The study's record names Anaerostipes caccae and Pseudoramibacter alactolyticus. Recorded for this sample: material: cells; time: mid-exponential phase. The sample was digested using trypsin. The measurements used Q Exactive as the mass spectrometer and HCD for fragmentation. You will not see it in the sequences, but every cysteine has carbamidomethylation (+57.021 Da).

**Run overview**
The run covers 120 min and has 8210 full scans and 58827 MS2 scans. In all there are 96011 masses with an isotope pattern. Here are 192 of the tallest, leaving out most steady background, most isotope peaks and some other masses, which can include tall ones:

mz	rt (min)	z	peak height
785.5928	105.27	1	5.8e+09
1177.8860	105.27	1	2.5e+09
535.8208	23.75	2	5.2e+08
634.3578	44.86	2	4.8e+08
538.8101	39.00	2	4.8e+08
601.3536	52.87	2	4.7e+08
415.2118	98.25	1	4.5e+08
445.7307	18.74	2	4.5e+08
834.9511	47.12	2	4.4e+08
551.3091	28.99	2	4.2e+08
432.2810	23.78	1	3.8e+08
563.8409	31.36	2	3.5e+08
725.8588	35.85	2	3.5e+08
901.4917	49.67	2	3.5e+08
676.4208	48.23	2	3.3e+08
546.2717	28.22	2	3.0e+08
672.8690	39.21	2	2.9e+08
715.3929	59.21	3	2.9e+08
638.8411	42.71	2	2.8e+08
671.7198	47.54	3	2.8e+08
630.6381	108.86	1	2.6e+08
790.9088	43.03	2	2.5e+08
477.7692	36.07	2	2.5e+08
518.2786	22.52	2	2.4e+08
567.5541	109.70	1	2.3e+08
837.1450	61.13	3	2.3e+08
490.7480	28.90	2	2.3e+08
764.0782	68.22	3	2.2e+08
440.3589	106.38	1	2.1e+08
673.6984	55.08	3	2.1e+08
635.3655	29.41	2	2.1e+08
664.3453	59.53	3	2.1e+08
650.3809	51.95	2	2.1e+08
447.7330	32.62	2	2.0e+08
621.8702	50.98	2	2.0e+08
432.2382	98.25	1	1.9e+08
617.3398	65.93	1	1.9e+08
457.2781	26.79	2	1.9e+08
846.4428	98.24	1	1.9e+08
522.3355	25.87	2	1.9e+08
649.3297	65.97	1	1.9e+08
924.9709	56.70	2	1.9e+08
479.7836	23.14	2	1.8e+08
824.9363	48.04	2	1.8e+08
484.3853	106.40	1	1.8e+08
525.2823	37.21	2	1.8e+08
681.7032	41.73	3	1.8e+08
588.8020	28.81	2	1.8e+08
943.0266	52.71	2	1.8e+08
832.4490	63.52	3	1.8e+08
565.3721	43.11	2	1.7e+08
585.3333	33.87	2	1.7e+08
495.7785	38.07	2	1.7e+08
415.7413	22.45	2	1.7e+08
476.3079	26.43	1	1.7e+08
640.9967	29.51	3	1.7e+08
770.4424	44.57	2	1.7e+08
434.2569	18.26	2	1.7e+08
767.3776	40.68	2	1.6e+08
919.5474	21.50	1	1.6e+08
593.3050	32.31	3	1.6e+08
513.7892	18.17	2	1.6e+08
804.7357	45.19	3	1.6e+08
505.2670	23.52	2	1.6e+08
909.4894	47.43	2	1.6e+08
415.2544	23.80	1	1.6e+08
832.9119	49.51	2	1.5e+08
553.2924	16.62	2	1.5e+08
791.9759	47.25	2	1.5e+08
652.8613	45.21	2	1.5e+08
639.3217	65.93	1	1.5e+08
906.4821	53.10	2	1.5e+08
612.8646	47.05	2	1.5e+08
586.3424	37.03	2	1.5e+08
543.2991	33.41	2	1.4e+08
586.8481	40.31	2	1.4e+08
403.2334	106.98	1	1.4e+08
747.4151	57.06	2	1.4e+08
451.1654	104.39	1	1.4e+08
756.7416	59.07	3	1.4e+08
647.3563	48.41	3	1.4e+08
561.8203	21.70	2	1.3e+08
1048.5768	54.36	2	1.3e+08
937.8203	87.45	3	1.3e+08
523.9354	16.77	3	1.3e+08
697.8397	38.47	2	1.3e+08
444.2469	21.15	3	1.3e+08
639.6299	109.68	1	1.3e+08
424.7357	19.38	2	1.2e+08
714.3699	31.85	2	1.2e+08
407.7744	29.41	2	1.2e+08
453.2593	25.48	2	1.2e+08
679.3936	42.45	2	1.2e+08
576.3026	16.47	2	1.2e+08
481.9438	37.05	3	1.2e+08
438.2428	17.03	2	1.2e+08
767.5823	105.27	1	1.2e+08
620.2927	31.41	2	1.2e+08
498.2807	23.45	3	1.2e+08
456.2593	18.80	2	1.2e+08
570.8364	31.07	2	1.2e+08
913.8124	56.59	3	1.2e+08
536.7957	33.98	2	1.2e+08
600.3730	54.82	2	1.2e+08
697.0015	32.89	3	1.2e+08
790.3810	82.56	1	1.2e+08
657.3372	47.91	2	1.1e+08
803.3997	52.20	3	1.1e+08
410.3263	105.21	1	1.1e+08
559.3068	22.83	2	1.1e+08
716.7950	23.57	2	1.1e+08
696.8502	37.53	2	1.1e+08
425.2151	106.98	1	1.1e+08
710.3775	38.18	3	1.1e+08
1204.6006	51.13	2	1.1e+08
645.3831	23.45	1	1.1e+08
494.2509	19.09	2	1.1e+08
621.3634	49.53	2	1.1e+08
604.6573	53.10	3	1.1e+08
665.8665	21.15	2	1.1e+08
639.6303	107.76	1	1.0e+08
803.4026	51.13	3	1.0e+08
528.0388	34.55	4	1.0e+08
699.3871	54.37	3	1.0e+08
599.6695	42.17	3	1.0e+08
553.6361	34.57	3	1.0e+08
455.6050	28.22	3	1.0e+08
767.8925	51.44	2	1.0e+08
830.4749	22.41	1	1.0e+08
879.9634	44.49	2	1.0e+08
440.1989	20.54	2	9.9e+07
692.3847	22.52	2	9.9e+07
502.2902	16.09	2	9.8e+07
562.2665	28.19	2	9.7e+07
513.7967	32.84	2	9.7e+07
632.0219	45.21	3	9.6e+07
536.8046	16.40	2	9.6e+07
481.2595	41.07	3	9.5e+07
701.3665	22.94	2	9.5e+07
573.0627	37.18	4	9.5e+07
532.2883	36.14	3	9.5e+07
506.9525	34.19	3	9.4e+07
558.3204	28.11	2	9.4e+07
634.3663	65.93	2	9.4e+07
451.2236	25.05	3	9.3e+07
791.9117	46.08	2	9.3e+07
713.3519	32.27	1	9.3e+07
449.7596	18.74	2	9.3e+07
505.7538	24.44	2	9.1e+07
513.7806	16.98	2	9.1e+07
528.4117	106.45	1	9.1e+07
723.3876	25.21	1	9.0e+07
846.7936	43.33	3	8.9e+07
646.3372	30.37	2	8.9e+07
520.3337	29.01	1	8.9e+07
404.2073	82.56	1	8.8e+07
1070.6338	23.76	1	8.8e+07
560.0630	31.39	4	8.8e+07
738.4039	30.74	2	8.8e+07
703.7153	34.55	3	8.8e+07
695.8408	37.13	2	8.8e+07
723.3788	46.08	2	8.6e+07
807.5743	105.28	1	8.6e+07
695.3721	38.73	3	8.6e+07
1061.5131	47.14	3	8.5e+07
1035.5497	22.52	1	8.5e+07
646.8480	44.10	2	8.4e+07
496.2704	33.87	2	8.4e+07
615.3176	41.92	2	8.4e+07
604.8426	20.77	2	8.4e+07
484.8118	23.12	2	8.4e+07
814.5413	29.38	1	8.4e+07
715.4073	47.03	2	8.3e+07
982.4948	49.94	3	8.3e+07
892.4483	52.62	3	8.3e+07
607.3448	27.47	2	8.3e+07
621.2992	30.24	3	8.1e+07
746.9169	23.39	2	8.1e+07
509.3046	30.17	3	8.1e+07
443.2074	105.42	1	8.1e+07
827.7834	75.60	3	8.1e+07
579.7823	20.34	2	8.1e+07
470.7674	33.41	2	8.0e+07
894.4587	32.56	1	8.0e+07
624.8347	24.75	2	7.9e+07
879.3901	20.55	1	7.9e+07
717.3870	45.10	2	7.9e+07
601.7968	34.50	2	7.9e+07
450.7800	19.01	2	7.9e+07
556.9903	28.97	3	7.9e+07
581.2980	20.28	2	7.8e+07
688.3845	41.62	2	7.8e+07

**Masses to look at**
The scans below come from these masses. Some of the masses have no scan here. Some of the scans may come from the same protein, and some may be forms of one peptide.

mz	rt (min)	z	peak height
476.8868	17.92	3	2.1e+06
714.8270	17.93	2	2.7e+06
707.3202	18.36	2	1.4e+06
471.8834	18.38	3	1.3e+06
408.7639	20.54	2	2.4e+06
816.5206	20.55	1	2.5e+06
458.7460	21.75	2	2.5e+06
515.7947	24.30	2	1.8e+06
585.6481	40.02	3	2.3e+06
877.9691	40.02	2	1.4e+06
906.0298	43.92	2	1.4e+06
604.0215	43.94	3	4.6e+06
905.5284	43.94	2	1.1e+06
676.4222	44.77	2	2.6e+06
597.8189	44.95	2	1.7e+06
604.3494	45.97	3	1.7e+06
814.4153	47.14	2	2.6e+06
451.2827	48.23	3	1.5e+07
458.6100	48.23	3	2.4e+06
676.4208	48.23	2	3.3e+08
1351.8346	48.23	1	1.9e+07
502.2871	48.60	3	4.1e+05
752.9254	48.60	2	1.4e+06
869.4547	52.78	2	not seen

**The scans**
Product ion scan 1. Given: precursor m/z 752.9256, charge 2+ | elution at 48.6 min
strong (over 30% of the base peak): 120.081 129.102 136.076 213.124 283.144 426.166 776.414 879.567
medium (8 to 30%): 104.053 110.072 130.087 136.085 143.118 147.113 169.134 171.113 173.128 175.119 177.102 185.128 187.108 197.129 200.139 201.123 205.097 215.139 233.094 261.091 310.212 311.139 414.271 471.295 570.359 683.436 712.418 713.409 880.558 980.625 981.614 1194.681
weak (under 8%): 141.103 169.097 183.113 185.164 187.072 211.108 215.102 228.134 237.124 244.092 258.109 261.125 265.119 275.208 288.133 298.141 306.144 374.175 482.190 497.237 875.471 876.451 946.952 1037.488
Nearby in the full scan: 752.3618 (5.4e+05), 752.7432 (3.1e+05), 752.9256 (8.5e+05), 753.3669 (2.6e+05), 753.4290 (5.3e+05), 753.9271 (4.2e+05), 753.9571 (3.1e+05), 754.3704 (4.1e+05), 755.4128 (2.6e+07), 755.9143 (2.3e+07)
Fragment matches: y1 +K at 147.113, y4 +PGI at 414.271, y5 +G at 471.295, y6 +V at 570.359, y9 +PVI at 879.567, b2 +YF at 311.139, b3 +D at 426.166, y1-H2O at 129.102, y1-NH3 at 130.087, a2 at 283.144, internal-GI-CO at 143.118, internal-PV-CO at 169.134, internal-GI at 171.113, internal-VT-CO at 173.128, internal-VT-H2O at 183.113, internal-DV-CO at 187.108, internal-PV at 197.129, internal-VT at 201.123, internal-DV at 215.102, internal-PVI at 310.212, imm. F at 120.081, imm. Y at 136.076
First choice: YFDVTPVIVGPGIK [almost certain, 99%]
Source protein: Type III pantothenate kinase (coaX, B0M9C5, Anaerostipes caccae)

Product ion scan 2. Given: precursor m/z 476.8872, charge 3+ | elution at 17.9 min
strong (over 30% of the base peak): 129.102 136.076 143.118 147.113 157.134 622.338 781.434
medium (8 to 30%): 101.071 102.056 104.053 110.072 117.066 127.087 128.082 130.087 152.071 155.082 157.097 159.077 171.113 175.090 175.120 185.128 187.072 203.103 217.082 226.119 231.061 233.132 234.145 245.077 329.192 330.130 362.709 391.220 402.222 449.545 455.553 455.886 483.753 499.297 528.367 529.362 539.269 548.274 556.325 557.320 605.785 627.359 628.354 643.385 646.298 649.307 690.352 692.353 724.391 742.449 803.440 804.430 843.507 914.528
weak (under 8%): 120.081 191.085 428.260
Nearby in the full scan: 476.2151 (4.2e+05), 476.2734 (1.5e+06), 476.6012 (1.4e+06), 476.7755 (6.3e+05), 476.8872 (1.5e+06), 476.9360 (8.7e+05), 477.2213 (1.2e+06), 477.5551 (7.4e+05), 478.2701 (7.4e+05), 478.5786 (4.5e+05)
Fragment matches: y1 +K at 147.113, y2 +S at 234.145, y6 at 690.352, y7 +L at 803.440, y7^2 at 402.222, y8^2 +Y at 483.753, y9^2 +E at 548.274, y10^2 +D at 605.785, y1-H2O at 129.102, y1-NH3 at 130.087, y9-H2O^2 at 539.269, b2-CH4SO at 155.082, a2 at 191.085, p-CH4SO^3 at 455.553, imm. E at 102.056, imm. M at 104.053, imm. Y at 136.076, p-CH4SO^3 iso1 at 455.886
First choice: M(ox)ADEYLGRENSK [almost certain, 99%]
Source protein: Uncharacterized protein (ANACAC_01344, B0MCQ2, Anaerostipes caccae)

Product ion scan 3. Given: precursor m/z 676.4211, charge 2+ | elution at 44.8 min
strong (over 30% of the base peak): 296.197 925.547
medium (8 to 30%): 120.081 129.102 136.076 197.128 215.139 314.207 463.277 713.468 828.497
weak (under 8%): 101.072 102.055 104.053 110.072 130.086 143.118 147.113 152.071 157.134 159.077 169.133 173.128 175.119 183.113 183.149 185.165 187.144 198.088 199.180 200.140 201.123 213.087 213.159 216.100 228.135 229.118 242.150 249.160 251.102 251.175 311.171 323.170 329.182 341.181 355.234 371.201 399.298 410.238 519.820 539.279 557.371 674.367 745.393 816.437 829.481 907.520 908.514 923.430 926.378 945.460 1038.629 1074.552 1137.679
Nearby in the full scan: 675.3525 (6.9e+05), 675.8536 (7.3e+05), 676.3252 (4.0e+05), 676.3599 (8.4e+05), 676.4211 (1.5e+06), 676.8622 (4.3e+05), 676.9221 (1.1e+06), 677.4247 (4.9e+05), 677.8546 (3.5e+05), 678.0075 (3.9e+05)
Fragment matches: y1 +R at 175.119, y5 at 557.371, y7 +GV at 713.468, y8 +D at 828.497, y9 +P at 925.547, y9^2 at 463.277, y10 +I at 1038.629, y10^2 at 519.820, b2 +IT at 215.139, b3 +V at 314.207, y9-NH3 at 908.514, b2-H2O at 197.128, b3-H2O at 296.197, a2 at 187.144, internal-TV-CO at 173.128, internal-TV-H2O at 183.113, internal-VI-CO at 185.165, internal-TV at 201.123, internal-PD at 213.087, internal-VI at 213.159, internal-GVA at 228.135, internal-PDGVAV at 539.279
First choice: ITVIPDGVAVIVR [almost certain, 99%]
Source protein: Uncharacterized protein (ANACAC_01344, B0MCQ2, Anaerostipes caccae)

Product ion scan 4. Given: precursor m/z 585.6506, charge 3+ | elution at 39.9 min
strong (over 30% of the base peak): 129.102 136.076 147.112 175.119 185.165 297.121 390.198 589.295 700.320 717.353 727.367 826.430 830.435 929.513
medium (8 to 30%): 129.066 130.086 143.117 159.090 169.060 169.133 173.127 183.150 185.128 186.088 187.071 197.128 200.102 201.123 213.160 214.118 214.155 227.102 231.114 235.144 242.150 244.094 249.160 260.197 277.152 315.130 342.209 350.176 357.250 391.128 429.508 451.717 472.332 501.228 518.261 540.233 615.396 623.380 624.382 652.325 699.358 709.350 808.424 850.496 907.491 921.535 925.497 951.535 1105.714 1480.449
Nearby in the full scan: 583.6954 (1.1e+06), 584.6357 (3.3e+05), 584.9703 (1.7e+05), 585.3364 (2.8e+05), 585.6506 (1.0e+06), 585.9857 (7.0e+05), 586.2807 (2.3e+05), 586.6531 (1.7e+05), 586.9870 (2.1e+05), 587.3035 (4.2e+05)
Fragment matches: y1 +K at 147.112, y3 +NE at 390.198, y4 +Q at 518.261, y5 +A at 589.295, y6 +Q at 717.353, y7 +I at 830.435, y8 +V at 929.513, b2 +QI at 242.150, b7 at 727.367, b8 +V at 826.430, b9 +V at 925.497, y1-H2O at 129.102, y1-NH3 at 130.086, y4-NH3 at 501.228, y6-NH3 at 700.320, y6-H2O^2 at 350.176, b5-NH3 at 540.233, b6-H2O at 652.325, b7-H2O at 709.350, b8-H2O at 808.424, b9-H2O at 907.491, a2 at 214.155, internal-GE-H2O at 169.060, internal-VI-CO at 185.165, internal-GE at 187.071, internal-QA at 200.102, internal-VI at 213.160, internal-NE at 244.094
First choice: QIGEELGVVIQAQNEK [almost certain, 99%]
Source protein: UPF0237 protein ANACAC_01813 (ANACAC_01813, B0ME20, Anaerostipes caccae)

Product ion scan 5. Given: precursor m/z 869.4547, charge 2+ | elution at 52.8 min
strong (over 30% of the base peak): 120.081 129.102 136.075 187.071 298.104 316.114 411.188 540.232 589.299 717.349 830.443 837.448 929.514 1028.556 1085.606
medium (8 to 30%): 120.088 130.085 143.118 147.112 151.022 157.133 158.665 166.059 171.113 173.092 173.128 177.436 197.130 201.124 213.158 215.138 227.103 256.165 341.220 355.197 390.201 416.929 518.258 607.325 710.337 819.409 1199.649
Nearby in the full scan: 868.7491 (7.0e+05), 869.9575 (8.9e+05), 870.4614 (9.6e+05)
Relative to scan 4, this peptide measures about 17.04 Da lighter. Shared peaks include that scan's y1, y3, y4, y5, y6, y7 and y8. Moved by the same mass: that scan's b7 to 710.337.
Fragment matches: y1 +K at 147.112, y3 +NE at 390.201, y4 +Q at 518.258, y5 +A at 589.299, y6 +Q at 717.349, y7 +I at 830.443, y8 +V at 929.514, y9 +V at 1028.556, y10 +G at 1085.606, b4 at 411.188, b5 +E at 540.232, b7 +LG at 710.337, y1-H2O at 129.102, y1-NH3 at 130.085, a2 at 197.130, internal-IG-CO at 143.118, internal-IG at 171.113, internal-GE at 187.071, internal-VI at 213.158, internal-GVV at 256.165, internal-GEE-H2O at 298.104, internal-GEE at 316.114, internal-VIQ at 341.220
First choice: (pyro)-QIGEELGVVIQAQNEK [almost certain, 99%]
Source protein: UPF0237 protein ANACAC_01813 (ANACAC_01813, B0ME20, Anaerostipes caccae)

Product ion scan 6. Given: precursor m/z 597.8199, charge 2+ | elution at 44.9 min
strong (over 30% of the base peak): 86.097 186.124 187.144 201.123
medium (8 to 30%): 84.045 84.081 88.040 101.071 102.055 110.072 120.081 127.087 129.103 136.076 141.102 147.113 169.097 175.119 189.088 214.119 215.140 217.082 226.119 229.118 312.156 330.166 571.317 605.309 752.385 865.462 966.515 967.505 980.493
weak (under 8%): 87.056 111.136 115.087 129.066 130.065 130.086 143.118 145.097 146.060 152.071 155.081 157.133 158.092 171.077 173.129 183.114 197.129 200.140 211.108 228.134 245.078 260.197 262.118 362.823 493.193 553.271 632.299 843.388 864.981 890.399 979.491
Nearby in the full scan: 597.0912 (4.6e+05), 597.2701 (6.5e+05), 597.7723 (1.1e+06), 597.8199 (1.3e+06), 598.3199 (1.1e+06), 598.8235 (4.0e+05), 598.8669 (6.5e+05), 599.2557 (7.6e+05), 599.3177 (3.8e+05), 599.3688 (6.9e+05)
Fragment matches: y1 +K at 147.113, y2 +L at 260.197, y5 +SEE at 605.309, y6 +F at 752.385, y7 +I at 865.462, y8 +T at 966.515, b2 +DI at 229.118, b3 +T at 330.166, y1-H2O at 129.103, y1-NH3 at 130.086, b2-H2O at 211.108, b3-H2O at 312.156, a1 at 88.040, a2 at 201.123, internal-IT-CO at 187.144, internal-SE-CO at 189.088, internal-IT-H2O at 197.129, internal-IT at 215.140, internal-SE at 217.082, internal-FSEE at 493.193, imm. E-H2O at 84.045, imm. K-NH3 at 84.081, imm. L/I at 86.097, imm. E at 102.055, imm. F at 120.081
First choice: DITIFSEELK [almost certain, 99%]
Source protein: UPF0237 protein ANACAC_01813 (ANACAC_01813, B0ME20, Anaerostipes caccae)

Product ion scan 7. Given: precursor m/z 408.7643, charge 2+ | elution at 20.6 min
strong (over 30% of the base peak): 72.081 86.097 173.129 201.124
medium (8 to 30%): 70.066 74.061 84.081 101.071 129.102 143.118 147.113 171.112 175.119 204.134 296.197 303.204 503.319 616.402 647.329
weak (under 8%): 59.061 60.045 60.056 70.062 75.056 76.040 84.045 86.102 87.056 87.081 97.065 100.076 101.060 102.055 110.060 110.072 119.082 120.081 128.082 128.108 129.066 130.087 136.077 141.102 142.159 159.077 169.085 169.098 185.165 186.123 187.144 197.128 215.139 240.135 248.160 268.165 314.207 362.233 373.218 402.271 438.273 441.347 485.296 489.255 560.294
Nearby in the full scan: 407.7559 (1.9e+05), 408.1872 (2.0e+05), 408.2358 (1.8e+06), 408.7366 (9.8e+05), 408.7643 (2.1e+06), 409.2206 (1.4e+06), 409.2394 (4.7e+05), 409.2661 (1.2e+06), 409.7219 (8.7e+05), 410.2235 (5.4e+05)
Fragment matches: y1 +K at 147.113, y2 +G at 204.134, y3 +V at 303.204, y4 +V at 402.271, y5 +T at 503.319, y6 +I at 616.402, b2 +TV at 201.124, b3 +I at 314.207, y1-H2O at 129.102, y1-NH3 at 130.087, y2-H2O at 186.123, b3-H2O at 296.197, a1 at 74.061, a2 at 173.129, internal-IT-CO at 187.144, internal-IT-H2O at 197.128, internal-IT at 215.139, imm. V at 72.081, imm. K-NH3 at 84.081, imm. L/I at 86.097
First choice: TVITVVGK [almost certain, 99%]
Source protein: UPF0237 protein ANACAC_01813 (ANACAC_01813, B0ME20, Anaerostipes caccae)

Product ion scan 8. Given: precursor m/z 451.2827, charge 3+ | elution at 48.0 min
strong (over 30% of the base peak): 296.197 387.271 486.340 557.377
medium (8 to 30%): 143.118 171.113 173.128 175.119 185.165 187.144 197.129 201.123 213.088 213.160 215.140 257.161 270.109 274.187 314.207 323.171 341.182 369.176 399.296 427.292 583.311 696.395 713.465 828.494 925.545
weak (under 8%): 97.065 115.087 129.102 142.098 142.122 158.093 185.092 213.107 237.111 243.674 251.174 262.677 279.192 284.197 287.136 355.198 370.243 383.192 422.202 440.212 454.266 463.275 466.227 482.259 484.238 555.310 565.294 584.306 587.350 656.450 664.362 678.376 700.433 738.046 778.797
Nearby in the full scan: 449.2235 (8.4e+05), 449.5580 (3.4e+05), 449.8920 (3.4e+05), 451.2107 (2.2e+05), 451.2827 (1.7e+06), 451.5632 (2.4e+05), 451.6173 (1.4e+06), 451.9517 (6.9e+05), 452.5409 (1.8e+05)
The same neutral mass as scan 3, in a different charge state, but 3 min later. Recurring here: scan 3's b2, b3, y1, y5, y7, y8, y9 and y9^2.
Fragment matches: y1 +R at 175.119, y2 +V at 274.187, y3 +I at 387.271, y4 +V at 486.340, y4^2 at 243.674, y5 +A at 557.377, y5^2 at 279.192, y6 +V at 656.450, y7 +G at 713.465, y8 +D at 828.494, y9 +P at 925.545, y9^2 at 463.275, b2 +IT at 215.140, b3 +V at 314.207, b4 +I at 427.292, b7 +PDG at 696.395, y1-NH3 at 158.093, y2-NH3 at 257.161, y3-NH3 at 370.243, b2-H2O at 197.129, b3-H2O at 296.197, b7-H2O at 678.376, a2 at 187.144, a4 at 399.296, internal-VA-CO at 143.118, internal-VA at 171.113, internal-TV-CO at 173.128, internal-PD-CO at 185.092, internal-VI-CO at 185.165, internal-TV at 201.123, internal-PD at 213.088, internal-VI at 213.160, internal-PDG at 270.109, internal-AVI at 284.197, internal-PDGV at 369.176, internal-IPDG at 383.192, internal-PDGVA at 440.212
First choice: ITVIPDGVAVIVR [almost certain, 99%]
Source protein: Uncharacterized protein (ANACAC_01344, B0MCQ2, Anaerostipes caccae)

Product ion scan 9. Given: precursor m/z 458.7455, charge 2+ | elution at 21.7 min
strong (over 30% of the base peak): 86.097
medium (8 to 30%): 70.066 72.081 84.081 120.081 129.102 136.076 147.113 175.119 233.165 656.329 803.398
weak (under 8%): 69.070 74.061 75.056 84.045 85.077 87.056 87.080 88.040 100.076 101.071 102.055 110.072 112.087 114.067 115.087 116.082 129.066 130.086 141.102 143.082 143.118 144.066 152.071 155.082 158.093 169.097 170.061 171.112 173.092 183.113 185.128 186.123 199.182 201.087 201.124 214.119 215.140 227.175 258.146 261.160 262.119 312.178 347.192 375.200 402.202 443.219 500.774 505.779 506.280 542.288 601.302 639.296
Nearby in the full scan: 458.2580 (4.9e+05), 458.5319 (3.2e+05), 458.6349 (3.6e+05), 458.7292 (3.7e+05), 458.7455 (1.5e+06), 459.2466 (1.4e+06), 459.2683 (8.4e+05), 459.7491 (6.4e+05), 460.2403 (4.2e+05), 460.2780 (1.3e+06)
Fragment matches: y1 +R at 175.119, y2 +H at 312.178, y3 +M at 443.219, y4 +V at 542.288, y5 +N at 656.329, y6 +F at 803.398, y6^2 at 402.202, b2 +IF at 261.160, b3 +N at 375.200, y1-NH3 at 158.093, a2 at 233.165, internal-NV-CO at 186.123, internal-NV at 214.119, internal-FN at 262.119, imm. V at 72.081, imm. L/I at 86.097, imm. N at 87.056, imm. H at 110.072, imm. R-NH3 at 112.087, imm. F at 120.081
First choice: IFNVMHR [almost certain, 99%]
Source protein: UPF0237 protein ANACAC_01813 (ANACAC_01813, B0ME20, Anaerostipes caccae)

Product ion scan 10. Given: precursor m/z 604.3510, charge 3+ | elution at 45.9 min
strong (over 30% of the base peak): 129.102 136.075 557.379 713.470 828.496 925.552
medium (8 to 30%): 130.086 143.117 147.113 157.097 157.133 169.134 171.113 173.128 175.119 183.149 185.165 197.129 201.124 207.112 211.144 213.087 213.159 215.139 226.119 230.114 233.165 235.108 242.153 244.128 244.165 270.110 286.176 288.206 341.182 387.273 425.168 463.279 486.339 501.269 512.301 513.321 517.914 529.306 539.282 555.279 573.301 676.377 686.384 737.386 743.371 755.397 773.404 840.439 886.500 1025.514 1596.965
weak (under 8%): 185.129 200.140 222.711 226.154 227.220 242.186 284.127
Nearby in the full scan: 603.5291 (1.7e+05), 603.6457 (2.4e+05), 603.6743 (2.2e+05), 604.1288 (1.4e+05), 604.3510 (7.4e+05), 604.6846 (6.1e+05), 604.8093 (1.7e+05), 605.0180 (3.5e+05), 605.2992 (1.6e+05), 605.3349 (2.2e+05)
Compared with scan 3, the neutral mass is about 459.20 Da heavier. Shared peaks include scan 3's y1, y5, y7, y8, y9 and y9^2. Shifted by that mass: that scan's b3 to 773.404 (b7 here).
Fragment matches: y1 +R at 175.119, y3 +IV at 387.273, y4 +V at 486.339, y5 +A at 557.379, y7 +GV at 713.470, y8 +D at 828.496, y9 +P at 925.552, y9^2 at 463.279, b7 at 773.404, b8 +I at 886.500, b5-H2O at 555.279, b7-H2O at 755.397, internal-PDG at 270.110, internal-PDGVAV at 539.282
First choice: EN(deam)SKITVIPDGVAVIVR [highly likely, 90%]
Source protein: Uncharacterized protein (ANACAC_01344, B0MCQ2, Anaerostipes caccae)

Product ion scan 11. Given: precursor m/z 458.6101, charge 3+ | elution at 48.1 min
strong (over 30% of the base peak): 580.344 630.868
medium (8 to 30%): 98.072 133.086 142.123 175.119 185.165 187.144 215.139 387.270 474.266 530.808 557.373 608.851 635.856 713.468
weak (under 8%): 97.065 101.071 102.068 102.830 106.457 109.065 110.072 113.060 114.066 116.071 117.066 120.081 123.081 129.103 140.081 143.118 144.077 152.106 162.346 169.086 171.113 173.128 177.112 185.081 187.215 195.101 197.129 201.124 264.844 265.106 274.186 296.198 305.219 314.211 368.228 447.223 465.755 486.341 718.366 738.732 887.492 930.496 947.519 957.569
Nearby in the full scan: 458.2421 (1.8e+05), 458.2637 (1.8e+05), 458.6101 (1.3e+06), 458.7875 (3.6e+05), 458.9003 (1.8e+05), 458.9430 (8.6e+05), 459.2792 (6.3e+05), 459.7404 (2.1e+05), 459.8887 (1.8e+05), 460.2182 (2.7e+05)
Compared with scan 3, the neutral mass is about 21.98 Da heavier. The peaks in common include scan 3's b2, b3, y1, y5 and y7. Moved by the same mass, divided by the ion's charge: that scan's y9 to 947.519, y9^2 to 474.266, y10^2 to 530.808.
Fragment matches: y1 +R at 175.119, y2 +V at 274.186, y3 +I at 387.270, y4 +V at 486.341, y5 +A at 557.373, y7 +GV at 713.468, y9 +PD(na) at 947.519, y9^2 at 474.266, y10^2 +I at 530.808, y11^2 +V at 580.344, y12^2 +T at 630.868, b2 +IT at 215.139, b3 +V at 314.211, b7 at 718.366, y9-NH3 at 930.496, y9-NH3^2 at 465.755, b2-H2O at 197.129, b3-H2O at 296.198, a2 at 187.144, internal-VA-CO at 143.118, internal-VA at 171.113, internal-TV-CO at 173.128, internal-TV at 201.124, internal-VIPD(na) at 447.223
First choice: ITVIPDGVAVIVR plus a sodium ion in place of a proton (+21.982 Da), site not determined [highly likely, 90%]
Source protein: Uncharacterized protein (ANACAC_01344, B0MCQ2, Anaerostipes caccae)

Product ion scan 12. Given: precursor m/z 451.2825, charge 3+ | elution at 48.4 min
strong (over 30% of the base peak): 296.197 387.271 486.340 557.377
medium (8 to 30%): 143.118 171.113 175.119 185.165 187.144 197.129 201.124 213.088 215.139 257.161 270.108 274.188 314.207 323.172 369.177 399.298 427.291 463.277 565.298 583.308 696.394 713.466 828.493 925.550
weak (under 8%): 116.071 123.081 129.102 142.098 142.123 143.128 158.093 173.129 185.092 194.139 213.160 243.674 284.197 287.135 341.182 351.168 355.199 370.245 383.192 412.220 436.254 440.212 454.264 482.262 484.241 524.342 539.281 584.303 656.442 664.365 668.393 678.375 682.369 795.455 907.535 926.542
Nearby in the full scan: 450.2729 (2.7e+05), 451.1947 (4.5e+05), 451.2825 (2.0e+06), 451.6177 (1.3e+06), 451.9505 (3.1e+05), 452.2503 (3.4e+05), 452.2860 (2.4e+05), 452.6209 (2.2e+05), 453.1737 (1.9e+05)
Same precursor as scan 8 and at about the same time. Shared peaks include that scan's y4, y4^2, y5, y6, y7, y8, y9 and y9^2.
Fragment matches: y1 +R at 175.119, y2 +V at 274.188, y3 +I at 387.271, y3^2 at 194.139, y4 +V at 486.340, y4^2 at 243.674, y5 +A at 557.377, y6 +V at 656.442, y7 +G at 713.466, y8 +D at 828.493, y9 +P at 925.550, y9^2 at 463.277, b2 +IT at 215.139, b3 +V at 314.207, b4 +I at 427.291, b5 +P at 524.342, b7 +DG at 696.394, b8 +V at 795.455, y1-NH3 at 158.093, y2-NH3 at 257.161, y3-NH3 at 370.245, y9-H2O at 907.535, b2-H2O at 197.129, b3-H2O at 296.197, b7-H2O at 678.375, a2 at 187.144, a4 at 399.298, a7 at 668.393, internal-VA-CO at 143.118, internal-VA at 171.113, internal-TV-CO at 173.129, internal-PD-CO at 185.092, internal-VI-CO at 185.165, internal-TV at 201.124, internal-PD at 213.088, internal-VI at 213.160, internal-PDG at 270.108, internal-AVI at 284.197, internal-PDGV at 369.177, internal-IPDG at 383.192, internal-PDGVA at 440.212, internal-PDGVAV at 539.281
First choice: ITVIPDGVAVIVR [almost certain, 99%]
Source protein: Uncharacterized protein (ANACAC_01344, B0MCQ2, Anaerostipes caccae)

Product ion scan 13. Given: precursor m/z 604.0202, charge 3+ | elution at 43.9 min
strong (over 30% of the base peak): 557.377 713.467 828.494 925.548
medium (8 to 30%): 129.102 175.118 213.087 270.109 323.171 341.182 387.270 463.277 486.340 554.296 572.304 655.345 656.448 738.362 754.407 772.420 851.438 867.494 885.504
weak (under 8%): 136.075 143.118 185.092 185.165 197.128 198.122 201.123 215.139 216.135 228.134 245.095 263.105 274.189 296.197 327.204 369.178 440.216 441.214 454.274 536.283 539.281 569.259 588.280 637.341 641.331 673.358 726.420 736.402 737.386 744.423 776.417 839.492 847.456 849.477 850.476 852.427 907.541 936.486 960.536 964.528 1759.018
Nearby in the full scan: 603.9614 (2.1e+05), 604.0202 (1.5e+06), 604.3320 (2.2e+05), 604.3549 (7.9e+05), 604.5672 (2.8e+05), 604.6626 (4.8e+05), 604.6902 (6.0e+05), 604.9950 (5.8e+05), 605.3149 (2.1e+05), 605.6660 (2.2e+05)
Compared with scan 10, this peptide measures about 0.99 Da lighter. Recurring here: that scan's y1, y3, y4, y5, y7, y8, y9 and y9^2. Shifted by that mass: scan 10's b7 to 772.420, b8 to 885.504.
Fragment matches: y1 +R at 175.118, y2 +V at 274.189, y3 +I at 387.270, y4 +V at 486.340, y5 +A at 557.377, y6 +V at 656.448, y7 +G at 713.467, y8 +D at 828.494, y9 +P at 925.548, y9^2 at 463.277, b5 at 572.304, b6 +T at 673.358, b7 +V at 772.420, b8 +I at 885.504, y9-H2O at 907.541, y9-H2O^2 at 454.274, b4-H2O at 441.214, b5-H2O at 554.296, b6-H2O at 655.345, b7-H2O at 754.407, b8-H2O at 867.494, a7 at 744.423, internal-PD-CO at 185.092, internal-IT-H2O at 197.128, internal-SK-H2O at 198.122, internal-TV at 201.123, internal-PD at 213.087, internal-IT at 215.139, internal-SK at 216.135, internal-GVA at 228.134, internal-PDG at 270.109, internal-GVAV at 327.204, internal-PDGV at 369.178, internal-PDGVA at 440.216, internal-PDGVAV at 539.281
First choice: ENSKITVIPDGVAVIVR [almost certain, 99%]
Source protein: Uncharacterized protein (ANACAC_01344, B0MCQ2, Anaerostipes caccae)

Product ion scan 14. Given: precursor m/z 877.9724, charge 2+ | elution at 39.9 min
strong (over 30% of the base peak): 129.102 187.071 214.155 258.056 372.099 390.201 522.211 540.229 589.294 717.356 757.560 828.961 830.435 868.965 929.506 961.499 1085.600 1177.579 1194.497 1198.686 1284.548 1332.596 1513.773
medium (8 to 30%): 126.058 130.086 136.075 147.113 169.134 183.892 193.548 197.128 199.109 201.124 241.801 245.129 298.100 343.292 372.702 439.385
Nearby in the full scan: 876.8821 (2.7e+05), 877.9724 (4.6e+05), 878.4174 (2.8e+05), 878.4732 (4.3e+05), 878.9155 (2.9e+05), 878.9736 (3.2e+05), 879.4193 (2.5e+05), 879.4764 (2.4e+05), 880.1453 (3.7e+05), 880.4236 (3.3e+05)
Same neutral mass as scan 4, in a different charge state and at about the same time. The peaks in common include that scan's y1, y3, y5, y6, y7 and y8.
Fragment matches: y1 +K at 147.113, y3 +NE at 390.201, y5 +AQ at 589.294, y6 +Q at 717.356, y7 +I at 830.435, y8 +V at 929.506, y10 +GV at 1085.600, y11 +L at 1198.686, y14 +GEE at 1513.773, y1-H2O at 129.102, y1-NH3 at 130.086, b5-NH3 at 540.229, a2 at 214.155, p-H2O^2 at 868.965, internal-GE at 187.071
First choice: QIGEELGVVIQAQNEK [almost certain, 99%]
Source protein: UPF0237 protein ANACAC_01813 (ANACAC_01813, B0ME20, Anaerostipes caccae)

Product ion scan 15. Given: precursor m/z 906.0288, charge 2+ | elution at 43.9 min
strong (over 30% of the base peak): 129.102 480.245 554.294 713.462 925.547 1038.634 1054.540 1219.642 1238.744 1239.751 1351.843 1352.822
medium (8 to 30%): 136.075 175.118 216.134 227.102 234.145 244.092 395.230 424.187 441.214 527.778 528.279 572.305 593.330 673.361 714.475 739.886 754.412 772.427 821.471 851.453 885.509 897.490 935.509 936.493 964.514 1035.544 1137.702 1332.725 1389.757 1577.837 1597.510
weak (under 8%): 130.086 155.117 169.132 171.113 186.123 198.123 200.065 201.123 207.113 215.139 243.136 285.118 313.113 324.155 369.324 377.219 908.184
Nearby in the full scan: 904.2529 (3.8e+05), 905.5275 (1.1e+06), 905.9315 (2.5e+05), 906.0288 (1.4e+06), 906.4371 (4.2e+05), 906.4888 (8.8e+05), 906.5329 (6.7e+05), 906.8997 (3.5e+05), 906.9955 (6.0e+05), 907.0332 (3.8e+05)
Fragment matches: y1 +R at 175.118, y7 at 713.462, y9 +PD at 925.547, y10 +I at 1038.634, y11 +V at 1137.702, y12 +T at 1238.744, y13 +I at 1351.843, b2 +EN at 244.092, b5 +SKI at 572.305, b6 +T at 673.361, b7 +V at 772.427, b8 +I at 885.509, b3-H2O at 313.113, b4-H2O at 441.214, b5-H2O at 554.294, b7-H2O at 754.412, y12 iso1 at 1239.751
First choice: ENSKITVIPDGVAVIVR picked at isotope +1 [almost certain, 99%]
Source protein: Uncharacterized protein (ANACAC_01344, B0MCQ2, Anaerostipes caccae)

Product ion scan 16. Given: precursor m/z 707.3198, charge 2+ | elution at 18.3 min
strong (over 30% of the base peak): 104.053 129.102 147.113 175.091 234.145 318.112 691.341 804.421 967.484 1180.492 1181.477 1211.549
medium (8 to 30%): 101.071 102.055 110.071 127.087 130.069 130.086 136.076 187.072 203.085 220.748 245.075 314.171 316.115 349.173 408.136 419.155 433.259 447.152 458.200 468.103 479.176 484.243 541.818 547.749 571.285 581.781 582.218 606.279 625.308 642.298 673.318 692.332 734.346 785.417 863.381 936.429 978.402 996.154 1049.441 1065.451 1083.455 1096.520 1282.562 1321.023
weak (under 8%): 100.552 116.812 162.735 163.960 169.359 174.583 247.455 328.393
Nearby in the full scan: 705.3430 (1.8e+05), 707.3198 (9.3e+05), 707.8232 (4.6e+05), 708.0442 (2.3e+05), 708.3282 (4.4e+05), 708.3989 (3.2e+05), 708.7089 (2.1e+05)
Fragment matches: y1 +K at 147.113, y2 +S at 234.145, y3 +N(deam) at 349.173, y6 +GRE at 691.341, y7 +L at 804.421, y8 +Y at 967.484, y8^2 at 484.243, y9 +E at 1096.520, y10 +D at 1211.549, y10^2 at 606.279, b2 +MA at 203.085, b3 +D at 318.112, b4 +E at 447.152, b8 at 936.429, b9 +E at 1065.451, b10 +N(deam) at 1180.492, y1-H2O at 129.102, y1-NH3 at 130.086, y6-H2O at 673.318, a2 at 175.091, internal-AD at 187.072, internal-DE at 245.075, internal-ADE at 316.115, internal-DEY at 408.136, internal-GREN(deam) at 458.200, internal-ADEY at 479.176, imm. E at 102.055, imm. M at 104.053, imm. Y at 136.076
First choice: MADEYLGREN(deam)SK [almost certain, 99%]
Source protein: Uncharacterized protein (ANACAC_01344, B0MCQ2, Anaerostipes caccae)

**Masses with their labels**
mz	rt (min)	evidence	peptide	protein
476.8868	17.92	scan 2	M(ox)ADEYLGRENSK	Uncharacterized protein (B0MCQ2)
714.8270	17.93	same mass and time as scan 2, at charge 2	M(ox)ADEYLGRENSK	Uncharacterized protein (B0MCQ2)
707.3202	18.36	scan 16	MADEYLGREN(deam)SK	Uncharacterized protein (B0MCQ2)
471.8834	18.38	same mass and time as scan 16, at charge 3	MADEYLGREN(deam)SK	Uncharacterized protein (B0MCQ2)
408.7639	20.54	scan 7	TVITVVGK	UPF0237 protein ANACAC_01813 (B0ME20)
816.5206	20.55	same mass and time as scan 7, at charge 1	TVITVVGK	UPF0237 protein ANACAC_01813 (B0ME20)
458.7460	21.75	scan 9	IFNVMHR	UPF0237 protein ANACAC_01813 (B0ME20)
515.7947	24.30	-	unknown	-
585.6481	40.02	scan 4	QIGEELGVVIQAQNEK	UPF0237 protein ANACAC_01813 (B0ME20)
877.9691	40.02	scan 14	QIGEELGVVIQAQNEK	UPF0237 protein ANACAC_01813 (B0ME20)
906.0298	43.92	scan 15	ENSKITVIPDGVAVIVR picked at isotope +1	Uncharacterized protein (B0MCQ2)
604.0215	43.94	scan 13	ENSKITVIPDGVAVIVR	Uncharacterized protein (B0MCQ2)
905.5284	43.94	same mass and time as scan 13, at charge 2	ENSKITVIPDGVAVIVR	Uncharacterized protein (B0MCQ2)
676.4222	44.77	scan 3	ITVIPDGVAVIVR	Uncharacterized protein (B0MCQ2)
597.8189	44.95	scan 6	DITIFSEELK	UPF0237 protein ANACAC_01813 (B0ME20)
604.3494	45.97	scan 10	EN(deam)SKITVIPDGVAVIVR	Uncharacterized protein (B0MCQ2)
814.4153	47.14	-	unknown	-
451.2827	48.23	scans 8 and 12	ITVIPDGVAVIVR	Uncharacterized protein (B0MCQ2)
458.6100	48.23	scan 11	ITVIPDGVAVIVR plus a sodium ion in place of a proton (+21.982 Da), site not determined	Uncharacterized protein (B0MCQ2)
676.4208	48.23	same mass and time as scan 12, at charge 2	ITVIPDGVAVIVR	Uncharacterized protein (B0MCQ2)
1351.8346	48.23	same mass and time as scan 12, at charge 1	ITVIPDGVAVIVR	Uncharacterized protein (B0MCQ2)
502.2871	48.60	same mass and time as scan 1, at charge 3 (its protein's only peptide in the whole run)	YFDVTPVIVGPGIK	coaX (rests on one peptide)
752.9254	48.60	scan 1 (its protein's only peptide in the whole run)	YFDVTPVIVGPGIK	coaX (rests on one peptide)
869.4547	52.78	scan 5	(pyro)-QIGEELGVVIQAQNEK	UPF0237 protein ANACAC_01813 (B0ME20)

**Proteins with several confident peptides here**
- Scans 2, 3, 8, 10, 11, 12, 13, 15 and 16: 3 peptides of Uncharacterized protein (ANACAC_01344, B0MCQ2, Anaerostipes caccae). These scans cover residues 402-426 of its 429 residues.
- Scans 4, 5, 6, 7, 9 and 14: 4 peptides of UPF0237 protein ANACAC_01813 (ANACAC_01813, B0ME20, Anaerostipes caccae). These scans cover residues 4-11 and 57-89 of its 90 residues.